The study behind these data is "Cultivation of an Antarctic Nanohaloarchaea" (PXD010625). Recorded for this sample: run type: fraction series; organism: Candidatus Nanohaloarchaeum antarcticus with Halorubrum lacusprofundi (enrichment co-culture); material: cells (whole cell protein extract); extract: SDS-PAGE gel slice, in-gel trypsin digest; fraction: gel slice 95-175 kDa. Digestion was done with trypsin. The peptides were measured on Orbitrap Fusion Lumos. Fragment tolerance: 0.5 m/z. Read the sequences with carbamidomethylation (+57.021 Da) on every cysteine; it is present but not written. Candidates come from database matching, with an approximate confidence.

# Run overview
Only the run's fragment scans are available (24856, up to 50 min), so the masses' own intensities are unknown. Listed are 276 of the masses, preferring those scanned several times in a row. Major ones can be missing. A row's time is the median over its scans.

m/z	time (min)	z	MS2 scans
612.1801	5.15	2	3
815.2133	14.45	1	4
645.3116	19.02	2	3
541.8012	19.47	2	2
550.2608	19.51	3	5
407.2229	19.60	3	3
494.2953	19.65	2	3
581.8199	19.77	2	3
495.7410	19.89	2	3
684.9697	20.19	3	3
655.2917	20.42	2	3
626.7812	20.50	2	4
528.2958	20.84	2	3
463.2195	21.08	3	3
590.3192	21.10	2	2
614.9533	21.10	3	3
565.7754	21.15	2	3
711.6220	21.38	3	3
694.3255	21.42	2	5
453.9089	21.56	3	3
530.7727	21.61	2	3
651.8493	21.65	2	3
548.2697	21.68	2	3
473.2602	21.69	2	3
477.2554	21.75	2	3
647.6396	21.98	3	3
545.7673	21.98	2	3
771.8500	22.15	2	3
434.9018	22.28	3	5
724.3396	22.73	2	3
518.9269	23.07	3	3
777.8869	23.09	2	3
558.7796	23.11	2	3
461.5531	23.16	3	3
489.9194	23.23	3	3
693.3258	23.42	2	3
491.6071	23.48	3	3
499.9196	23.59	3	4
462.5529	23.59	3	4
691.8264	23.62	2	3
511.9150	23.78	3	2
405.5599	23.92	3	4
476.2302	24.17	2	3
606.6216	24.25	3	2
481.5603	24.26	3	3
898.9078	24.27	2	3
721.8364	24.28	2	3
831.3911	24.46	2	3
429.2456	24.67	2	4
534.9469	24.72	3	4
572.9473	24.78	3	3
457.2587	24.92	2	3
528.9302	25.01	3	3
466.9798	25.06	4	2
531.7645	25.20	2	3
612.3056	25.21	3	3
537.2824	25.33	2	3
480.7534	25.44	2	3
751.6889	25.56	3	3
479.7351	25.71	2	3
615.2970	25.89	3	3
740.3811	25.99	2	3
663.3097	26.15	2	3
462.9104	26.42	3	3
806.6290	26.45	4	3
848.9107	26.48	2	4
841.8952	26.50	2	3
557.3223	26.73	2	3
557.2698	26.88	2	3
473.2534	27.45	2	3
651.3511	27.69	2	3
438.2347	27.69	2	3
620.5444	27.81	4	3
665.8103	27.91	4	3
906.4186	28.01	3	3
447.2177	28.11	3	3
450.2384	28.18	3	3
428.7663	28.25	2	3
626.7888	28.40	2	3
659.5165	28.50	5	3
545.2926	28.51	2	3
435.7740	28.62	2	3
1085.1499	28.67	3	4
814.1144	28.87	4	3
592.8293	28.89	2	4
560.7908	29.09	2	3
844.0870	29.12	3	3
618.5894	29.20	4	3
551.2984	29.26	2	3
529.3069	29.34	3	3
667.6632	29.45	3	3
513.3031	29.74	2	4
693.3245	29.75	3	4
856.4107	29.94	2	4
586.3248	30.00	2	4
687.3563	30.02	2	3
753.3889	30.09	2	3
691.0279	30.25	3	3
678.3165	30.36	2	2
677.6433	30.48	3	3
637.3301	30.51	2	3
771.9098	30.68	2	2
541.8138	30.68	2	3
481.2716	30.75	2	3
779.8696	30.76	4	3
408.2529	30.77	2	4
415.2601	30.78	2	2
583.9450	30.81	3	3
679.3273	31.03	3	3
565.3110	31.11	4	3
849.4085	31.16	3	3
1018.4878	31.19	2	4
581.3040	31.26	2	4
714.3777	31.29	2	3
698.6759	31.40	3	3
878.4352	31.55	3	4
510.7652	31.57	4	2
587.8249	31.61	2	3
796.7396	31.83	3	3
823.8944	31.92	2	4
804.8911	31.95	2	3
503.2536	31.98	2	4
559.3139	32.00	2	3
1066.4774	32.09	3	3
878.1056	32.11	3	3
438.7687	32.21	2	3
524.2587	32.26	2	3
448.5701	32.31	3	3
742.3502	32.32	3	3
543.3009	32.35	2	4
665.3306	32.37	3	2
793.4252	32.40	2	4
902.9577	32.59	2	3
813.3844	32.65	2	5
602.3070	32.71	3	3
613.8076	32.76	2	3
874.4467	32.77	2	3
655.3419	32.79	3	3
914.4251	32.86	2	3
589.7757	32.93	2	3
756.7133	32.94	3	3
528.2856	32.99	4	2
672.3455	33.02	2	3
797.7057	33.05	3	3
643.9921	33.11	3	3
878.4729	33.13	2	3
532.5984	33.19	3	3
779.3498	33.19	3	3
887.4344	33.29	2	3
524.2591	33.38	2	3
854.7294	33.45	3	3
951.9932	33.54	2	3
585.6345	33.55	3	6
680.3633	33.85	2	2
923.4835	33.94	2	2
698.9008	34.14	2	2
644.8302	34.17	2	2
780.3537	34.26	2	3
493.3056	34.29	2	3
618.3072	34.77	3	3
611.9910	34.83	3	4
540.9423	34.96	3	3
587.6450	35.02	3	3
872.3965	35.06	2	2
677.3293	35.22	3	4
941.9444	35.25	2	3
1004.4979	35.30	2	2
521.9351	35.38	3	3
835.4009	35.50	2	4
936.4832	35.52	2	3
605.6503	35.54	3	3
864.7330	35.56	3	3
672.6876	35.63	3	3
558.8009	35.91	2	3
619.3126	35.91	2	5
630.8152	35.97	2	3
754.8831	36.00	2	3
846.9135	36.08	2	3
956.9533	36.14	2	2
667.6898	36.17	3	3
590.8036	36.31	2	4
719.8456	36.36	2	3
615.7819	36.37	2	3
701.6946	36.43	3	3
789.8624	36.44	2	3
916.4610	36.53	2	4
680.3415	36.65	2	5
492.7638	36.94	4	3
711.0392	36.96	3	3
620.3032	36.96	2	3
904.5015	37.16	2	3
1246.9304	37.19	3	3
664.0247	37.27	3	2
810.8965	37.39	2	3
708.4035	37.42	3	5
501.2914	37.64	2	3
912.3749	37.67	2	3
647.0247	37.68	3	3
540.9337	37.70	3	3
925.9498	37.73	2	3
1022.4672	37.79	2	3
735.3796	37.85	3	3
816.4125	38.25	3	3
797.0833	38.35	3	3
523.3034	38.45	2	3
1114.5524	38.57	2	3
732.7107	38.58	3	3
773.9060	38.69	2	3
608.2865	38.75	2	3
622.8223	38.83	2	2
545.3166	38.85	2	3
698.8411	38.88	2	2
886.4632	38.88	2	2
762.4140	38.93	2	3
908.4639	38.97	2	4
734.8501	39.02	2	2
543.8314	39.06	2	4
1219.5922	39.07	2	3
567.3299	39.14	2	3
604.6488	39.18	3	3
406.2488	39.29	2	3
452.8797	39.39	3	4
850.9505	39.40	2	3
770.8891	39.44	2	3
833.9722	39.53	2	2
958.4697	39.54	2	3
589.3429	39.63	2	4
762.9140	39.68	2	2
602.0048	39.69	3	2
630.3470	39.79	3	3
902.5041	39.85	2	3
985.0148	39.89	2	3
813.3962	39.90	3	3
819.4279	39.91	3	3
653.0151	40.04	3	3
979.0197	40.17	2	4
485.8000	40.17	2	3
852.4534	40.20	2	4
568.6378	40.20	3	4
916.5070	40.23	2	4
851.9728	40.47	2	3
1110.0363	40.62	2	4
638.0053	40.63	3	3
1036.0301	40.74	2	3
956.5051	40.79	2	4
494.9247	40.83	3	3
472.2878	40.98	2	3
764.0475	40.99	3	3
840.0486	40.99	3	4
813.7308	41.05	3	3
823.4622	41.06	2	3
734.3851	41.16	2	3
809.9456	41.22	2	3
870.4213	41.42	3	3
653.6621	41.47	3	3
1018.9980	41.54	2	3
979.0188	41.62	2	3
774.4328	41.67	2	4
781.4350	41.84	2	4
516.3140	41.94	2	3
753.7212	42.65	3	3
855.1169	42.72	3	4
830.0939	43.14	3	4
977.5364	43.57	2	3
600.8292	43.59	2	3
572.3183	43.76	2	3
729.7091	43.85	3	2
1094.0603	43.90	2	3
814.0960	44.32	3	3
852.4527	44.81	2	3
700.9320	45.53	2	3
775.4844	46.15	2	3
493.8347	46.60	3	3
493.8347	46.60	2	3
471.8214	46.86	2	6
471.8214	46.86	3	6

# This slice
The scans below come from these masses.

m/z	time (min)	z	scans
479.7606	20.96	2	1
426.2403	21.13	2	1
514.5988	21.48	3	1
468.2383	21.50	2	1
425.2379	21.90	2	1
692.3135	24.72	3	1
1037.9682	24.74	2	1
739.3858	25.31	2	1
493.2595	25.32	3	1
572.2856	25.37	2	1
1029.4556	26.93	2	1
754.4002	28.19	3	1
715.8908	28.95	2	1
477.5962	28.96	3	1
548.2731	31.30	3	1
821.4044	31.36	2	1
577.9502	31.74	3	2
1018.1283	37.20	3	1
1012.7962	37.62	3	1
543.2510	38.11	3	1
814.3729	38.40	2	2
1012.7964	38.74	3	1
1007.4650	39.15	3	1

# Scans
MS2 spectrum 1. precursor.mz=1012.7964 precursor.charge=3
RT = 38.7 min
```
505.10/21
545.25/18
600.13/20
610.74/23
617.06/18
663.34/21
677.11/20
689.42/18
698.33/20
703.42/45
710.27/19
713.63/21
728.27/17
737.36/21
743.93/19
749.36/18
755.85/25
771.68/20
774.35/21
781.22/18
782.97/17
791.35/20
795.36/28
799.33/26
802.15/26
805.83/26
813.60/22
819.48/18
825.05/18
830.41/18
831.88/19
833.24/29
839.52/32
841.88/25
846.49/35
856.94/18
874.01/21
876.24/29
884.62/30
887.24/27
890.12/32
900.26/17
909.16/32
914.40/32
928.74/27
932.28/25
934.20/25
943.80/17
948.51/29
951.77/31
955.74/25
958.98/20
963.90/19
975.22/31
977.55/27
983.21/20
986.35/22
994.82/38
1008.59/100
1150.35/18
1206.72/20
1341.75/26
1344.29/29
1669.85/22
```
Suggested sequence: MVNEDGEVVFM[Oxidation]VTDISMDPHAGEIATGR
Probability: 0.60
Other candidates: M[Oxidation]VNEDGEVVFMVTDISMDPHAGEIATGR, probability 0.20; MVNEDGEVVFMVTDISM[Oxidation]DPHAGEIATGR, probability 0.10
Peak annotations (best match): {"505.10": "y10++", "703.42": "y7", "728.27": "y14++", "774.35": "y8", "782.97": "b14-H2O++", "839.52": "b15-H2O++", "948.51": "b17-H2O++", "958.98": "y18++", "1008.59": "y10", "1341.75": "y13"}

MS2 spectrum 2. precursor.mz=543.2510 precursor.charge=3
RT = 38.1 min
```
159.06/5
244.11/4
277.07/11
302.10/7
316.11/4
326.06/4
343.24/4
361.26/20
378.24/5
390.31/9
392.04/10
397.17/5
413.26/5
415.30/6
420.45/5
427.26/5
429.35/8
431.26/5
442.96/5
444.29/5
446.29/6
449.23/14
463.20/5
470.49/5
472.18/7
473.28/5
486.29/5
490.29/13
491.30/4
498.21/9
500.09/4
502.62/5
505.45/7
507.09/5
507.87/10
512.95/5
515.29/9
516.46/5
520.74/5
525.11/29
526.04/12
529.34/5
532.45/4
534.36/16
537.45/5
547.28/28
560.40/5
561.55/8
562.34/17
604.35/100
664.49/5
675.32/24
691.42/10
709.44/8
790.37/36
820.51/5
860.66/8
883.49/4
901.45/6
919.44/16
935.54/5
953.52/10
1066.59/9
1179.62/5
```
Suggested sequence: ATFELFEDAGGEWR
Probability: 0.99
Peak annotations: {"159.06": "W immonium", "343.24": "y2-H2O", "361.26": "y2", "431.26": "b4-H2O", "449.23": "b4", "472.18": "y3-H2O", "490.29": "y3", "491.30": "y3 isotope", "512.95": "b9++", "529.34": "y4-H2O", "547.28": "y4", "562.34": "b5", "604.35": "y5", "675.32": "y6", "691.42": "b6-H2O", "709.44": "b6", "790.37": "y7", "820.51": "b7-H2O", "901.45": "y8-H2O", "919.44": "y8", "935.54": "b8-H2O", "953.52": "b8", "1066.59": "y9", "1179.62": "y10"}

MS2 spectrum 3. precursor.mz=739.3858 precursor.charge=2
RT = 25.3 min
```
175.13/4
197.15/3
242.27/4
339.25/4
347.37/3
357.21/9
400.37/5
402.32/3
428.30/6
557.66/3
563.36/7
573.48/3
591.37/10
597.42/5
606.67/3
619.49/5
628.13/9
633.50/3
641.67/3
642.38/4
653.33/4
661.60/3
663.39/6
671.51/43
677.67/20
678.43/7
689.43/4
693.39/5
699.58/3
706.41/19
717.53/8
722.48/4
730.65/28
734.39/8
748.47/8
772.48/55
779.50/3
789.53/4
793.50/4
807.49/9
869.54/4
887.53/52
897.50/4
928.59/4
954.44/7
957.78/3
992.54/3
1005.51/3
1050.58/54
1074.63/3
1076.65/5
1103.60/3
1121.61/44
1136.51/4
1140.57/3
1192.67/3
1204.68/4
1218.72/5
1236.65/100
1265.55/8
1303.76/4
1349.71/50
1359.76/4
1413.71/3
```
Suggested sequence: KLDAYDTPTAQVR
Probability: 0.99
Peak annotations: {"175.13": "y1", "242.27": "b2", "339.25": "b3-H2O", "357.21": "b3", "400.37": "a4", "402.32": "y3", "428.30": "b4", "563.36": "a5", "573.48": "b5-H2O", "591.37": "b5", "653.33": "y6-H2O", "671.51": "y6", "689.43": "b6-NH3", "706.41": "b6", "730.65": "precursor-H2O++", "772.48": "y7", "779.50": "a7", "789.53": "b7-H2O", "807.49": "b7", "869.54": "y8-H2O", "887.53": "y8", "1005.51": "b9", "1050.58": "y9", "1076.65": "b10", "1103.60": "y10-H2O", "1121.61": "y10", "1204.68": "b11", "1218.72": "y11-H2O", "1236.65": "y11", "1303.76": "b12", "1349.71": "y12"}

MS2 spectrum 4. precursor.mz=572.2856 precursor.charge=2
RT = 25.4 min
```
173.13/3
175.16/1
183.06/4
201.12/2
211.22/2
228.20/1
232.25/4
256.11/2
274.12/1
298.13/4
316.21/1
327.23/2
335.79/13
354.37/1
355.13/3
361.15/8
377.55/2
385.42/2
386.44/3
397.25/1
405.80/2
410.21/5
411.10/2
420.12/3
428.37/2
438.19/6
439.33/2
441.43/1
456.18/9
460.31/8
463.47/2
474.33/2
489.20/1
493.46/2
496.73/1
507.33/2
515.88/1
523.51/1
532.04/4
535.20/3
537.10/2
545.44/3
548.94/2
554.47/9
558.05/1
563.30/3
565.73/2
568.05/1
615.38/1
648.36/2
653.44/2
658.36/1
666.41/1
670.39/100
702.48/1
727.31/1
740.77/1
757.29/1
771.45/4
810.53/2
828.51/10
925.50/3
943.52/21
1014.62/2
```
Suggested sequence: EADGTPLVEGR
Probability: 0.99
Peak annotations: {"173.13": "a2", "183.06": "b2-H2O", "232.25": "y2", "298.13": "b3-H2O", "335.79": "y6++", "355.13": "b4-H2O", "361.15": "y3", "386.44": "y7++", "405.80": "y8-H2O++", "456.18": "b5-H2O", "460.31": "y4", "474.33": "b5", "563.30": "precursor-H2O++", "670.39": "y6", "771.45": "y7", "828.51": "y8", "925.50": "y9-H2O", "943.52": "y9"}

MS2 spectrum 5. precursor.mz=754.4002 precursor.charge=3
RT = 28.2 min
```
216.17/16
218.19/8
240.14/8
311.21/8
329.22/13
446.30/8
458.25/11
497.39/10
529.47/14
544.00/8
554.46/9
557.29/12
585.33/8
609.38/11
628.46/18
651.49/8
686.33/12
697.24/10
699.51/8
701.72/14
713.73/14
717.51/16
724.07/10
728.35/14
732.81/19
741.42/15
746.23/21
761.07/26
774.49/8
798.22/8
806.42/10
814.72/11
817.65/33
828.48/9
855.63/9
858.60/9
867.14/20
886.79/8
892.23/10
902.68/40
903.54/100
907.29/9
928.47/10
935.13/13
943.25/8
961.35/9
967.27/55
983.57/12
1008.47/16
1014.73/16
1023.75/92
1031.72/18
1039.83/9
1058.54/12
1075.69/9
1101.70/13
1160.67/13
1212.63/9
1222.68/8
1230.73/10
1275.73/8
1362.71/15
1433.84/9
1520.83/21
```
Suggested sequence: SKLEAVLSASDEKPSSSVVEAK
Probability: 0.99
Peak annotations: {"216.17": "b2", "218.19": "y2", "311.21": "b3-H2O", "329.22": "b3 or y3-H2O", "446.30": "y4", "458.25": "b4", "529.47": "b5", "544.00": "b16+++", "628.46": "b6", "717.51": "y14++", "728.35": "b14++", "741.42": "b7", "761.07": "y15++", "806.42": "y8", "817.65": "y16++", "828.48": "b8", "867.14": "y17++", "902.68": "y18++", "903.54": "y9", "967.27": "y19++", "1023.75": "y20++", "1031.72": "y10", "1058.54": "b21++", "1101.70": "b11", "1160.67": "y11", "1212.63": "b12-H2O", "1230.73": "b12", "1275.73": "y12", "1362.71": "y13", "1433.84": "y14", "1520.83": "y15"}

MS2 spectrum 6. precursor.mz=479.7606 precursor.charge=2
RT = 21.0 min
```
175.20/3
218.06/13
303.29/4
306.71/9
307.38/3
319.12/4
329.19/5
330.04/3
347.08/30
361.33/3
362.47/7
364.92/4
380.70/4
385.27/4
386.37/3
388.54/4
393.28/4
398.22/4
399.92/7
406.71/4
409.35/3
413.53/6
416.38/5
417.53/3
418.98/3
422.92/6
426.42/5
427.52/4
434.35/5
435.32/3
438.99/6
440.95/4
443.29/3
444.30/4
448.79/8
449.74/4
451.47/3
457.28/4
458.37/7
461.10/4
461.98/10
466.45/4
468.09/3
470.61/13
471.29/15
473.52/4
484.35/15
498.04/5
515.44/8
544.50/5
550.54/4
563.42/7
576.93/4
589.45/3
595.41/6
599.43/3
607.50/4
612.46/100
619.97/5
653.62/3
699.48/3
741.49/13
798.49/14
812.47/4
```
Suggested sequence: CGEPVIRK
Probability: 0.99
Peak annotations: {"218.06": "b2", "303.29": "y2", "306.71": "y5++", "319.12": "a3", "329.19": "b3-H2O", "347.08": "b3", "416.38": "y3", "470.61": "precursor-H2O++", "515.44": "y4", "595.41": "y5-NH3", "612.46": "y5", "741.49": "y6", "798.49": "y7", "812.47": "b7"}

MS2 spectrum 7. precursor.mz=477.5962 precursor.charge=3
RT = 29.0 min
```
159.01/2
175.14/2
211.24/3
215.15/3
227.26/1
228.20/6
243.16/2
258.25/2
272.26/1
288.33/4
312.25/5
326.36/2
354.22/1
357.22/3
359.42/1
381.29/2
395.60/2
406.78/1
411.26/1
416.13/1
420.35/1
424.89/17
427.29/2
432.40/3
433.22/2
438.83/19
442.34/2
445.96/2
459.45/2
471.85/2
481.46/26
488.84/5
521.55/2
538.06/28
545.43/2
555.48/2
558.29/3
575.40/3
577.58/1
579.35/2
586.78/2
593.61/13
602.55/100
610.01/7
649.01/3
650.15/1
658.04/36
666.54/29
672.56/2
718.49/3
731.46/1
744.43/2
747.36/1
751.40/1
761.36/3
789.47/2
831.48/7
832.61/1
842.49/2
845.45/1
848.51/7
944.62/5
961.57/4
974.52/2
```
Suggested sequence: INEILSGEFRPR
Probability: 0.99
Peak annotations: {"211.24": "b2-NH3", "228.20": "b2", "288.33": "y4++", "357.22": "b3", "381.29": "y6++", "424.89": "y7++", "481.46": "y8++", "538.06": "y9++", "558.29": "y4-NH3", "575.40": "y4", "593.61": "y10-H2O++", "602.55": "y10++", "744.43": "y6-NH3", "761.36": "y6", "831.48": "y7-NH3", "832.61": "y7-NH3 isotope", "848.51": "y7", "961.57": "y8"}

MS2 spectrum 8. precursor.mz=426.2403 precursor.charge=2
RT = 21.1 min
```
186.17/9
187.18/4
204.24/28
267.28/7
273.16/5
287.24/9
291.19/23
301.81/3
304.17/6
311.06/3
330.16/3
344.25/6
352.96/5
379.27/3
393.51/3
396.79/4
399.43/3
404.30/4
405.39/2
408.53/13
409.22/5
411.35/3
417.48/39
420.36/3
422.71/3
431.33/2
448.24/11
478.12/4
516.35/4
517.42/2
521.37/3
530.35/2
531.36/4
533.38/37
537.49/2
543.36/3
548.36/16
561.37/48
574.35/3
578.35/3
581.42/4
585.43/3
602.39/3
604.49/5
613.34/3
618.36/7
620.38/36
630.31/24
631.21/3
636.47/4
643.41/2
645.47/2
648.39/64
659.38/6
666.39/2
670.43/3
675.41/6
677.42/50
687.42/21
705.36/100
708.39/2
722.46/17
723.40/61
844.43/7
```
Suggested sequence: FRGSLSGK
Probability: 0.99
Peak annotations: {"186.17": "y2-H2O", "204.24": "y2", "273.16": "y3-H2O", "287.24": "b2-NH3", "291.19": "y3", "304.17": "b2", "344.25": "b3-NH3", "404.30": "y4", "417.48": "precursor-H2O++", "431.33": "b4-NH3", "448.24": "b4", "530.35": "y6-H2O", "543.36": "b5-H2O", "548.36": "y6", "561.37": "b5", "630.31": "b6-H2O", "631.21": "b6-H2O isotope", "648.39": "b6", "687.42": "b7-H2O or y7-NH3", "705.36": "b7"}

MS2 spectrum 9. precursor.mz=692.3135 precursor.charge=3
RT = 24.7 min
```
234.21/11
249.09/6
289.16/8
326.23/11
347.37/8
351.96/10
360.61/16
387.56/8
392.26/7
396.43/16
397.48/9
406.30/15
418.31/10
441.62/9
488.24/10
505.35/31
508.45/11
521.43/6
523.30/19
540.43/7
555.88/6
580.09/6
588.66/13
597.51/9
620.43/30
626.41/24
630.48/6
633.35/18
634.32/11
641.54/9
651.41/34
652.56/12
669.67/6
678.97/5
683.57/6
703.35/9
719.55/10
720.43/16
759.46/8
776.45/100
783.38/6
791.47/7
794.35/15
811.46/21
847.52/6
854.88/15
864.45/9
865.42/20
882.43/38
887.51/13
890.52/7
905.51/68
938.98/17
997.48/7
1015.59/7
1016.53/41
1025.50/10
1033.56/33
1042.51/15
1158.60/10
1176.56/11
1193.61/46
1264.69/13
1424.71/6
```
Suggested sequence: QHASVQCACQEGVDSAISK
Probability: 0.99
Peak annotations: {"234.21": "y2", "249.09": "b2-NH3", "326.23": "b6++", "347.37": "y3", "406.30": "b7++ or b4-H2O", "418.31": "y4", "441.62": "b8++", "488.24": "y5-NH3", "505.35": "y5", "508.45": "y10-H2O++", "523.30": "b5", "597.51": "y11++", "620.43": "y6", "641.54": "b11-H2O++", "651.41": "b6", "652.56": "b6 isotope", "678.97": "b12++", "719.55": "y7 or b13-H2O++", "759.46": "y8-NH3", "776.45": "y8", "783.38": "a7", "794.35": "b7-NH3", "811.46": "b7", "864.45": "b8-H2O", "882.43": "b8", "887.51": "y9-H2O", "905.51": "y9 or y17++", "1015.59": "y10-H2O", "1016.53": "y10-NH3", "1033.56": "y10", "1042.51": "b9", "1176.56": "y11-NH3", "1193.61": "y11", "1264.69": "y12", "1424.71": "y13"}

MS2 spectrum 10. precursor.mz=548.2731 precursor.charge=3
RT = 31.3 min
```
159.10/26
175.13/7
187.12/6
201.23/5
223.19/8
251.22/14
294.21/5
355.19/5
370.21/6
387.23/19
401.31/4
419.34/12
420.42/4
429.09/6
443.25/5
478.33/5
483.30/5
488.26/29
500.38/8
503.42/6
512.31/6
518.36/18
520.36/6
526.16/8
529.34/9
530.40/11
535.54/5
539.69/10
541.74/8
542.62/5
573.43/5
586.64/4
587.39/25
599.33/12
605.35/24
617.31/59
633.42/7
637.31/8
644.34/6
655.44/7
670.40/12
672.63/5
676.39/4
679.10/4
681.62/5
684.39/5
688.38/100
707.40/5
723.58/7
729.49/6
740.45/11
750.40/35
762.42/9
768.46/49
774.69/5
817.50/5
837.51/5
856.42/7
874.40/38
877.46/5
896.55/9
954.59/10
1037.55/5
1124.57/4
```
Suggested sequence: HLPAVSYWAETPDR selected as M+1
Probability: 0.99
Peak annotations: {"159.10": "W immonium", "175.13": "y1", "223.19": "a2", "251.22": "b2", "370.21": "y3-NH3", "387.23": "y3", "401.31": "b4-H2O", "419.34": "b4", "420.42": "b4 isotope", "488.26": "y4", "500.38": "b5-H2O", "518.36": "b5", "587.39": "b6-H2O", "599.33": "y5-H2O", "605.35": "b6", "617.31": "y5", "670.40": "y6-H2O", "688.38": "y6", "740.45": "a7", "750.40": "b7-H2O", "768.46": "b7", "856.42": "y7-H2O", "874.40": "y7", "954.59": "b8", "1037.55": "y8", "1124.57": "y9"}

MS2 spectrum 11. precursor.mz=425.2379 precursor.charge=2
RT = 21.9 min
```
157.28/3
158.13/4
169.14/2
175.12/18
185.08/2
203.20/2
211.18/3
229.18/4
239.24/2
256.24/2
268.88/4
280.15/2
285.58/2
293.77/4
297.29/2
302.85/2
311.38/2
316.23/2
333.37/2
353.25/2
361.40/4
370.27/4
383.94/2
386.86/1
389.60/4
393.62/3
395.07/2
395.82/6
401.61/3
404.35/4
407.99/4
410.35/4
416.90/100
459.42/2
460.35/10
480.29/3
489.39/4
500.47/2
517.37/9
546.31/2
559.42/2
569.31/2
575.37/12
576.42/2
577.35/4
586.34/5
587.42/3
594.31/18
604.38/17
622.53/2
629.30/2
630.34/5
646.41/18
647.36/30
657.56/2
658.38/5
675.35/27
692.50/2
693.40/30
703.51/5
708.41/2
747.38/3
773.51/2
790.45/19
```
Suggested sequence: RVNFSAR
Probability: 0.99
Peak annotations: {"158.13": "y1-NH3", "175.12": "y1", "229.18": "y2-NH3", "316.23": "y3-NH3", "353.25": "b3-NH3", "370.27": "b3", "480.29": "y4", "517.37": "b4", "577.35": "y5-NH3", "586.34": "b5-H2O", "594.31": "y5", "604.38": "b5", "647.36": "a6", "658.38": "b6-NH3", "675.35": "b6", "693.40": "y6"}

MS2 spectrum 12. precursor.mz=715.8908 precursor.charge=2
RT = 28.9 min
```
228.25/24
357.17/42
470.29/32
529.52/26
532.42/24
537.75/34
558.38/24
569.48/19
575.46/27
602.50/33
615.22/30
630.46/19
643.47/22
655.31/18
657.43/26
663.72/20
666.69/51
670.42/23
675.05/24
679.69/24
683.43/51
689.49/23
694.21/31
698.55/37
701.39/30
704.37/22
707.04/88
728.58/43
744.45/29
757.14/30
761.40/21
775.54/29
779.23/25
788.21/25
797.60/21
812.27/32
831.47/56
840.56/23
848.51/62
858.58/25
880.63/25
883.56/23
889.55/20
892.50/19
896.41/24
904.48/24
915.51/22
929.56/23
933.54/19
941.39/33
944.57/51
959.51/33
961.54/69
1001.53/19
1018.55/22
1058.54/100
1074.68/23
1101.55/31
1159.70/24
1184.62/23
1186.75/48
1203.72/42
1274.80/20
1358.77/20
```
The same neutral mass as scan 7, at another charge and at about the same time. The peaks in common include scan 7's b2, b3, y4, y6, y7, y8, y9++ and y10++.
Suggested sequence: INEILSGEFRPR
Probability: 0.99
Peak annotations: {"228.25": "b2", "357.17": "b3", "470.29": "b4", "537.75": "y9++", "558.38": "y4-NH3", "575.46": "y4", "602.50": "y10++", "670.42": "b6", "704.37": "y5", "707.04": "precursor-H2O++", "744.45": "y6-NH3", "761.40": "y6", "848.51": "y7", "961.54": "y8", "1074.68": "y9", "1159.70": "b10", "1203.72": "y10"}

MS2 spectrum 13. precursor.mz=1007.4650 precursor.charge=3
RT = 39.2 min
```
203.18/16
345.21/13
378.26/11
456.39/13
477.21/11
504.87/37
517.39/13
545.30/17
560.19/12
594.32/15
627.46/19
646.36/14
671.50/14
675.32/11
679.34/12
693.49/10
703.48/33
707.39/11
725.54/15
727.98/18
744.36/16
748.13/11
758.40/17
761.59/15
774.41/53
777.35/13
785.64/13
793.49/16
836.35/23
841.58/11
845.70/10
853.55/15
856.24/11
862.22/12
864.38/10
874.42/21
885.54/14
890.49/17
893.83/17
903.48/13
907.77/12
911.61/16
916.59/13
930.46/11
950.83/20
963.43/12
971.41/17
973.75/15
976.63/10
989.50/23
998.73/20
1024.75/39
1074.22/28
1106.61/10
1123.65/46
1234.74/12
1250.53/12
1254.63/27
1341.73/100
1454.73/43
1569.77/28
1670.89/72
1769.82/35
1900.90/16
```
Suggested sequence: MVNEDGEVVFMVTDISMDPHAGEIATGR
Probability: 0.99
Peak annotations: {"203.18": "a2", "345.21": "b3", "456.39": "y9++ or b4-H2O", "504.87": "y10++", "517.39": "y5", "646.36": "y6 or b6", "671.50": "y13++", "703.48": "y7", "727.98": "y14++", "758.40": "b7-NH3", "774.41": "y8", "785.64": "y15++", "836.35": "y16++", "874.42": "b8", "885.54": "y17++", "911.61": "y9", "950.83": "y18++", "1024.75": "y19++", "1074.22": "y20++", "1106.61": "y11-NH3", "1123.65": "y11 or y21++", "1254.63": "y12", "1341.73": "y13", "1454.73": "y14", "1569.77": "y15", "1670.89": "y16", "1769.82": "y17", "1900.90": "y18"}

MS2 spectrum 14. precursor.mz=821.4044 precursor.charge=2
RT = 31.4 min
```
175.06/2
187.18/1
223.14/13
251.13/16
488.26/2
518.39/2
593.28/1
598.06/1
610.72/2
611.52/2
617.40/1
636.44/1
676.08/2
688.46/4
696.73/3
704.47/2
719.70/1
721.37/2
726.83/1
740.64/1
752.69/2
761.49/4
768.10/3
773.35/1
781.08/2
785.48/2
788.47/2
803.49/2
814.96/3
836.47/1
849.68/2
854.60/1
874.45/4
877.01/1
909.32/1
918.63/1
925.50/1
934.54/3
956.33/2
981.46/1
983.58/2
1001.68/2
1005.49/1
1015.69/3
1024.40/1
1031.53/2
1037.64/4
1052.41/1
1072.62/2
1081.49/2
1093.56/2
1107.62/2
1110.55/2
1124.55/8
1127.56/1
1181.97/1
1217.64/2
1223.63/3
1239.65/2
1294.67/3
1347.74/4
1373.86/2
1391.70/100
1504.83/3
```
Suggested sequence: HLPAVSYWAETPDR
Probability: 0.99
Peak annotations: {"175.06": "y1", "223.14": "a2", "251.13": "b2", "488.26": "y4", "688.46": "y6", "874.45": "y7", "1037.64": "y8", "1124.55": "y9", "1223.63": "y10", "1294.67": "y11", "1391.70": "y12", "1504.83": "y13"}

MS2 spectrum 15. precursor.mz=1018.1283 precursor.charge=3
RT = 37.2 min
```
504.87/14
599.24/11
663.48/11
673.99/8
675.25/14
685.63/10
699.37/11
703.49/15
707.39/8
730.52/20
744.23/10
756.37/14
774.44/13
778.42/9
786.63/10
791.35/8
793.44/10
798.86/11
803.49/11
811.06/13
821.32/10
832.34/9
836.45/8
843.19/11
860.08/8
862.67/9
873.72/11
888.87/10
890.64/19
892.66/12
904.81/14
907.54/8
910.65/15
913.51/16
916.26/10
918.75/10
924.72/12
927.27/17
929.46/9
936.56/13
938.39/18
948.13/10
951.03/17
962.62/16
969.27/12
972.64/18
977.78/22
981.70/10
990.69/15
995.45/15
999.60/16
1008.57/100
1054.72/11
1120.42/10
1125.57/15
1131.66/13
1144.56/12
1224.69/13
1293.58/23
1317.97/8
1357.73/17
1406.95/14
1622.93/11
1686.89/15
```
Compared with scan 13, this peptide measures about 31.99 Da heavier. Recurring here: scan 13's y7, y8 and y10++.
Suggested sequence: M[Oxidation]VNEDGEVVFMVTDISM[Oxidation]DPHAGEIATGR
Probability: 0.85
Peak annotations: {"504.87": "y10++", "703.49": "y7", "774.44": "y8", "791.35": "b7", "793.44": "y15++", "1008.57": "y10", "1224.69": "y23++", "1357.73": "y13", "1686.89": "y16"}

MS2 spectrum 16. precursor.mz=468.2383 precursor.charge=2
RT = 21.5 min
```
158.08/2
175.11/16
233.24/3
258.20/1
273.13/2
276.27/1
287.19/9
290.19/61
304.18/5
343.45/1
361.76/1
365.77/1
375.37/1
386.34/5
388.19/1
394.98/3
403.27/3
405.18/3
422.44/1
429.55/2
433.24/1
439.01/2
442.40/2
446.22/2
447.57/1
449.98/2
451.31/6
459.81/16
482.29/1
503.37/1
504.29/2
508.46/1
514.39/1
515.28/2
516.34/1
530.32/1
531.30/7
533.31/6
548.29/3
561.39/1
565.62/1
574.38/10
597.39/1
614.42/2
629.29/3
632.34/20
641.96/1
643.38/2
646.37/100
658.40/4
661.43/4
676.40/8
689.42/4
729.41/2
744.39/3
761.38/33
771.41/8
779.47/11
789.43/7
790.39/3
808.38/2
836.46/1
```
Suggested sequence: FRVQDDR
Probability: 0.90
Peak annotations: {"175.11": "y1", "273.13": "y2-NH3", "287.19": "b2-NH3", "290.19": "y2", "304.18": "b2", "403.27": "b3", "405.18": "y3", "515.28": "y4-H2O", "531.30": "b4", "533.31": "y4", "629.29": "b5-NH3", "632.34": "y5", "646.37": "b5", "744.39": "b6-NH3", "761.38": "b6", "771.41": "y6-NH3"}

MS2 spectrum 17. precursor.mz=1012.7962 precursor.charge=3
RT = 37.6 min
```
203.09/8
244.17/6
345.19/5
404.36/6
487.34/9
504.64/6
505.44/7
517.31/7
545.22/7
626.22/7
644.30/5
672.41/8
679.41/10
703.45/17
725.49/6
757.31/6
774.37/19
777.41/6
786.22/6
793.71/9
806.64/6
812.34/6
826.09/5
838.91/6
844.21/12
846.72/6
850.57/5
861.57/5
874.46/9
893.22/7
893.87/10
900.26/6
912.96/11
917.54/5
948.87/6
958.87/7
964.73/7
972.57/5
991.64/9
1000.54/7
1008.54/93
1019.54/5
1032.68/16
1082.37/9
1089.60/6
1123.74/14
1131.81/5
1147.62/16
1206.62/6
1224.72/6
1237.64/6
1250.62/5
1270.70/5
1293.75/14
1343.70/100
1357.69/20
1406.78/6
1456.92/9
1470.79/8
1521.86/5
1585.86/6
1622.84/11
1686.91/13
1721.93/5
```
Compared with scan 15, this peptide measures about 16.00 Da lighter. Recurring here: that scan's y7, y8, y10, y13, y15++, y16 and y23++.
Suggested sequence: MVNEDGEVVFMVTDISM[Oxidation]DPHAGEIATGR
Probability: 0.99
Peak annotations: {"203.09": "a2 or y4++", "345.19": "b3", "404.36": "y4", "487.34": "b9++", "517.31": "y5", "679.41": "y13++", "703.45": "y7", "757.31": "b7-H2O", "774.37": "y8", "793.71": "y15++", "844.21": "y16++", "874.46": "b8", "893.87": "y17++", "958.87": "y18++", "991.64": "y10-NH3", "1008.54": "y10", "1032.68": "y19++", "1082.37": "y20++", "1123.74": "y11 or b20-NH3++", "1131.81": "y21++", "1224.72": "y23++", "1270.70": "y12", "1343.70": "b25-H2O++", "1357.69": "y13", "1470.79": "y14", "1585.86": "y15", "1686.91": "y16"}

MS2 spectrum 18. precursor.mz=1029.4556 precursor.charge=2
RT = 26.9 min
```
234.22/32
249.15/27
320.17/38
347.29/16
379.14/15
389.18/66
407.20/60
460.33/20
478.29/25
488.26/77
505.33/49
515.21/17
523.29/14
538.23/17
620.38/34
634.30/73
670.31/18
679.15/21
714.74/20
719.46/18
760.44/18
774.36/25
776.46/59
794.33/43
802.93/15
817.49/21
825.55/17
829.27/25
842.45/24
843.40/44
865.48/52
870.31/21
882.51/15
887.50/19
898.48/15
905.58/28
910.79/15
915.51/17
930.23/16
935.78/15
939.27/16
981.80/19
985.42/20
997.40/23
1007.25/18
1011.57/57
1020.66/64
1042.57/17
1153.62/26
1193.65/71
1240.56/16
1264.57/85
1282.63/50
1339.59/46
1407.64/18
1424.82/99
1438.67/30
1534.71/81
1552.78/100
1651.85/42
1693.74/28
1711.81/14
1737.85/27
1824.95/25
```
Relative to scan 9, this peptide measures about 17.02 Da lighter. Recurring here: that scan's y2, y3, y5, y6, y8, y11, y12 and y13. Shifted by that mass, divided by the ion's charge: that scan's b6 to 634.30, b7 to 794.33, b8 to 865.48, b12++ to 670.31.
Suggested sequence: [Gln->pyro-Glu]-QHASVQCACQEGVDSAISK
Probability: 0.99
Peak annotations: {"234.22": "y2", "249.15": "b2", "320.17": "b3", "347.29": "y3", "379.14": "a4", "389.18": "b4-H2O", "407.20": "b4", "478.29": "a5", "488.26": "b5-H2O", "505.33": "y5", "620.38": "y6", "634.30": "b6", "670.31": "b12++", "719.46": "y7", "776.46": "y8", "794.33": "b7", "817.49": "y15-H2O++", "865.48": "b8", "870.31": "y16++", "887.50": "y9-H2O", "905.58": "y9", "1020.66": "precursor-H2O++", "1153.62": "b10", "1193.65": "y11", "1264.57": "y12", "1282.63": "b11", "1339.59": "b12", "1407.64": "y13-NH3", "1424.82": "y13", "1438.67": "b13", "1552.78": "y14", "1651.85": "y15", "1693.74": "b16-H2O", "1711.81": "b16", "1824.95": "b17"}

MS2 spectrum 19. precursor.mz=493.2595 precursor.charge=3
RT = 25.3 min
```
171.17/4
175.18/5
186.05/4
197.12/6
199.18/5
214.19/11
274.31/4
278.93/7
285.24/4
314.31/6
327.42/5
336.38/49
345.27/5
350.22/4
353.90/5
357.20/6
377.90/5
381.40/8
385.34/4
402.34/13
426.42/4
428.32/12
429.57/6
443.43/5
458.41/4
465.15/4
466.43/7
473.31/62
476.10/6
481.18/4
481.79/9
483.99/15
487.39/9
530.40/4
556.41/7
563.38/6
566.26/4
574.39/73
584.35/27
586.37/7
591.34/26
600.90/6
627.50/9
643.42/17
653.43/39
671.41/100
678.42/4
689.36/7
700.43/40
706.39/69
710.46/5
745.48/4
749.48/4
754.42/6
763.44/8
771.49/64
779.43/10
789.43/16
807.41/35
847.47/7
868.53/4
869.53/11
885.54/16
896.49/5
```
Same neutral mass as scan 3, in a different charge state and at about the same time. Recurring here: scan 3's b3, b4, b5, b6, b7, y1, y3 and y6.
Suggested sequence: KLDAYDTPTAQVR
Probability: 0.99
Peak annotations: {"175.18": "y1", "214.19": "a2", "274.31": "y2", "336.38": "y6++", "353.90": "b6++", "357.20": "b3", "402.34": "y3", "428.32": "b4", "473.31": "y4", "487.39": "precursor-H2O+++", "556.41": "y5-H2O", "574.39": "y5", "591.34": "b5", "643.42": "b12-H2O++", "671.41": "y6", "689.36": "b6-NH3", "706.39": "b6", "754.42": "y7-H2O", "779.43": "a7", "789.43": "b7-H2O", "807.41": "b7", "869.53": "y8-H2O"}

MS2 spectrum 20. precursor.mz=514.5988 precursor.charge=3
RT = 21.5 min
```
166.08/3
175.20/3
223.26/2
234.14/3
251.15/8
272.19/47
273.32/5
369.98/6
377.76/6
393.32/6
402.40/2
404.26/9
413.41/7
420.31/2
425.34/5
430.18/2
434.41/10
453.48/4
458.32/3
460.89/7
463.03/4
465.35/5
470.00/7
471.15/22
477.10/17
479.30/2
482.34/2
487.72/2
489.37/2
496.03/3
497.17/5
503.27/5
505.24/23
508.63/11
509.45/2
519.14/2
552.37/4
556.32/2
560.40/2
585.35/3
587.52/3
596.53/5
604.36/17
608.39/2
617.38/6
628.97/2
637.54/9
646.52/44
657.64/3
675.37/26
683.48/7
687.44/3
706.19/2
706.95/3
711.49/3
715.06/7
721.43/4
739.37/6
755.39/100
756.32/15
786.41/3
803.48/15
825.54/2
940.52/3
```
Suggested sequence: IHTSYHQAVTATGR
Probability: 0.99
Peak annotations: {"175.20": "y1", "223.26": "a2", "251.15": "b2", "402.40": "y8++", "404.26": "y4", "434.41": "b7++", "471.15": "y9++ or y13-H2O+++", "477.10": "y13+++", "505.24": "y5", "508.63": "precursor-H2O+++", "552.37": "y10++", "604.36": "y6", "637.54": "y12-H2O++", "646.52": "y12++", "675.37": "y7", "715.06": "y13++", "739.37": "b6", "803.48": "y8", "940.52": "y9"}

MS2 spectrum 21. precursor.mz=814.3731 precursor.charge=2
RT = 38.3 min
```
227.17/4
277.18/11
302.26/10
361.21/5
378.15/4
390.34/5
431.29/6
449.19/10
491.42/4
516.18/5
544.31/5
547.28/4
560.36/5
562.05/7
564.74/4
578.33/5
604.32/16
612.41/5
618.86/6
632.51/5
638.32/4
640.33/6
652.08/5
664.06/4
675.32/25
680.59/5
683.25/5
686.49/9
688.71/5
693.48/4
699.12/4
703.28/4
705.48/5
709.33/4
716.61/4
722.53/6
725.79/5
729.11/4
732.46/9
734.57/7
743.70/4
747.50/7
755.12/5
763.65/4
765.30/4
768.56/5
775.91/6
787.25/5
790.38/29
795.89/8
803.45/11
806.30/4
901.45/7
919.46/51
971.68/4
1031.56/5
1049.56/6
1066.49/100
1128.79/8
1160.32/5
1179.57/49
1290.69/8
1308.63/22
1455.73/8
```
Same neutral mass as scan 2, in a different charge state and at about the same time. Recurring here: scan 2's y2, y4, y5, y6, y7, y8, y9 and y10.
Suggested sequence: ATFELFEDAGGEWR
Probability: 0.99
Peak annotations: {"302.26": "b3-H2O", "361.21": "y2", "431.29": "b4-H2O", "449.19": "b4", "544.31": "b5-H2O", "547.28": "y4", "604.32": "y5", "675.32": "y6", "709.33": "b6", "790.38": "y7", "901.45": "y8-H2O", "919.46": "y8", "1066.49": "y9", "1179.57": "y10", "1290.69": "y11-H2O", "1308.63": "y11", "1455.73": "y12"}

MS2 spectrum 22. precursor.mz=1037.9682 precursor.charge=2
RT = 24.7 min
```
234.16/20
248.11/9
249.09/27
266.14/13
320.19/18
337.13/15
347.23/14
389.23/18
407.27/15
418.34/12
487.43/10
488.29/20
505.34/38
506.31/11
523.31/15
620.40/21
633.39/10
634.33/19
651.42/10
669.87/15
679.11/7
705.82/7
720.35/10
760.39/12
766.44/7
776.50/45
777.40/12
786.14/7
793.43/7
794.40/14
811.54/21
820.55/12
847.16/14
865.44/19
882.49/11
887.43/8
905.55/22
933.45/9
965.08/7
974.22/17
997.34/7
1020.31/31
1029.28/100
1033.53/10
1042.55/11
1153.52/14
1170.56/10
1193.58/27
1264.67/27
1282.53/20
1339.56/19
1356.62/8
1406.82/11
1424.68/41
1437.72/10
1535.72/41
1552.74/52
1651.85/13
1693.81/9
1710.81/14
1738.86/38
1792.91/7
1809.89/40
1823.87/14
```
The same neutral mass as scan 9, in a different charge state and at about the same time. Shared peaks include scan 9's y4, y5, y6, y8, y10, y11, y12 and y13.
Suggested sequence: QHASVQCACQEGVDSAISK
Probability: 0.99
Peak annotations: {"234.16": "y2", "248.11": "b2-H2O", "249.09": "b2-NH3", "266.14": "b2", "320.19": "b3-NH3", "337.13": "b3", "347.23": "y3", "407.27": "b4-NH3", "418.34": "y4", "487.43": "y5-H2O", "488.29": "y5-NH3", "505.34": "y5", "523.31": "b5", "620.40": "y6", "633.39": "b6-H2O", "634.33": "b6-NH3", "651.42": "b6", "679.11": "b12++", "776.50": "y8", "777.40": "y8 isotope", "786.14": "b14++", "793.43": "b7-H2O", "794.40": "b7-NH3", "811.54": "b7", "865.44": "b8-NH3", "882.49": "b8", "887.43": "y9-H2O", "905.55": "y9", "974.22": "y18++", "1029.28": "precursor-H2O++", "1033.53": "y10", "1042.55": "b9", "1153.52": "b10-NH3", "1170.56": "b10", "1193.58": "y11", "1264.67": "y12", "1282.53": "b11-NH3", "1339.56": "b12-NH3", "1356.62": "b12", "1424.68": "y13", "1437.72": "b13-H2O", "1535.72": "y14-NH3", "1552.74": "y14", "1651.85": "y15", "1710.81": "b16-H2O", "1738.86": "y16", "1792.91": "y17-NH3", "1809.89": "y17", "1823.87": "b17-H2O"}

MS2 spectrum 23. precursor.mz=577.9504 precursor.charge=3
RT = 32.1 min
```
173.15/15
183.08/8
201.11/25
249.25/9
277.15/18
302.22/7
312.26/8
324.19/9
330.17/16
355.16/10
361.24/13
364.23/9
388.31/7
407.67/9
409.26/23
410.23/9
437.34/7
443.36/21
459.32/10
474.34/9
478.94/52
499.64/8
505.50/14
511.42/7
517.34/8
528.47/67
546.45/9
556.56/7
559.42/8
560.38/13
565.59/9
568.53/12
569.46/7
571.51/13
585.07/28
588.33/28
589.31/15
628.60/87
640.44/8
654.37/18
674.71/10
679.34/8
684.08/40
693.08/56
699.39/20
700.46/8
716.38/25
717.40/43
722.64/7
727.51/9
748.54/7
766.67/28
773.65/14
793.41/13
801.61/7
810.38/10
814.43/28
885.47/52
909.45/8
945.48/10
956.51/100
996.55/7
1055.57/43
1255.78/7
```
Suggested sequence: EAFESLVAACHEAGIK
Probability: 0.99
Peak annotations: {"173.15": "a2", "183.08": "b2-H2O", "201.11": "b2", "330.17": "b3-H2O", "388.31": "y4", "407.67": "y7++", "443.36": "y8++", "478.94": "y9++", "511.42": "y14+++", "517.34": "y5", "528.47": "y10++", "585.07": "y11++", "628.60": "y12++", "654.37": "y6", "684.08": "y13-H2O++", "693.08": "y13++", "699.39": "b13-H2O++", "766.67": "y14++", "814.43": "y7", "885.47": "y8", "956.51": "y9", "1055.57": "y10", "1255.78": "y12"}

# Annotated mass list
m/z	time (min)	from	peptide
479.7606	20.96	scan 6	CGEPVIRK
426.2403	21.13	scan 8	FRGSLSGK
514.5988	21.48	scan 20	IHTSYHQAVTATGR
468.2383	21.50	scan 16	FRVQDDR
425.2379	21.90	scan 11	RVNFSAR
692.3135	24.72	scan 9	QHASVQCACQEGVDSAISK
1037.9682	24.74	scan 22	QHASVQCACQEGVDSAISK
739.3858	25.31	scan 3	KLDAYDTPTAQVR
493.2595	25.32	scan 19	KLDAYDTPTAQVR
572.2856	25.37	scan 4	EADGTPLVEGR
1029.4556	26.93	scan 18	[Gln->pyro-Glu]-QHASVQCACQEGVDSAISK
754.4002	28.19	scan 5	SKLEAVLSASDEKPSSSVVEAK
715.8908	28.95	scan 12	INEILSGEFRPR
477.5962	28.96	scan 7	INEILSGEFRPR
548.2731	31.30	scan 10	HLPAVSYWAETPDR selected as M+1
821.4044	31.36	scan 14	HLPAVSYWAETPDR
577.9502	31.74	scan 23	EAFESLVAACHEAGIK
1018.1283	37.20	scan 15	M[Oxidation]VNEDGEVVFMVTDISM[Oxidation]DPHAGEIATGR
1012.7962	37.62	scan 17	MVNEDGEVVFMVTDISM[Oxidation]DPHAGEIATGR
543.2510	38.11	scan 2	ATFELFEDAGGEWR
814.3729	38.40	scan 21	ATFELFEDAGGEWR
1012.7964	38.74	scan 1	MVNEDGEVVFM[Oxidation]VTDISMDPHAGEIATGR (site uncertain)
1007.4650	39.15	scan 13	MVNEDGEVVFMVTDISMDPHAGEIATGR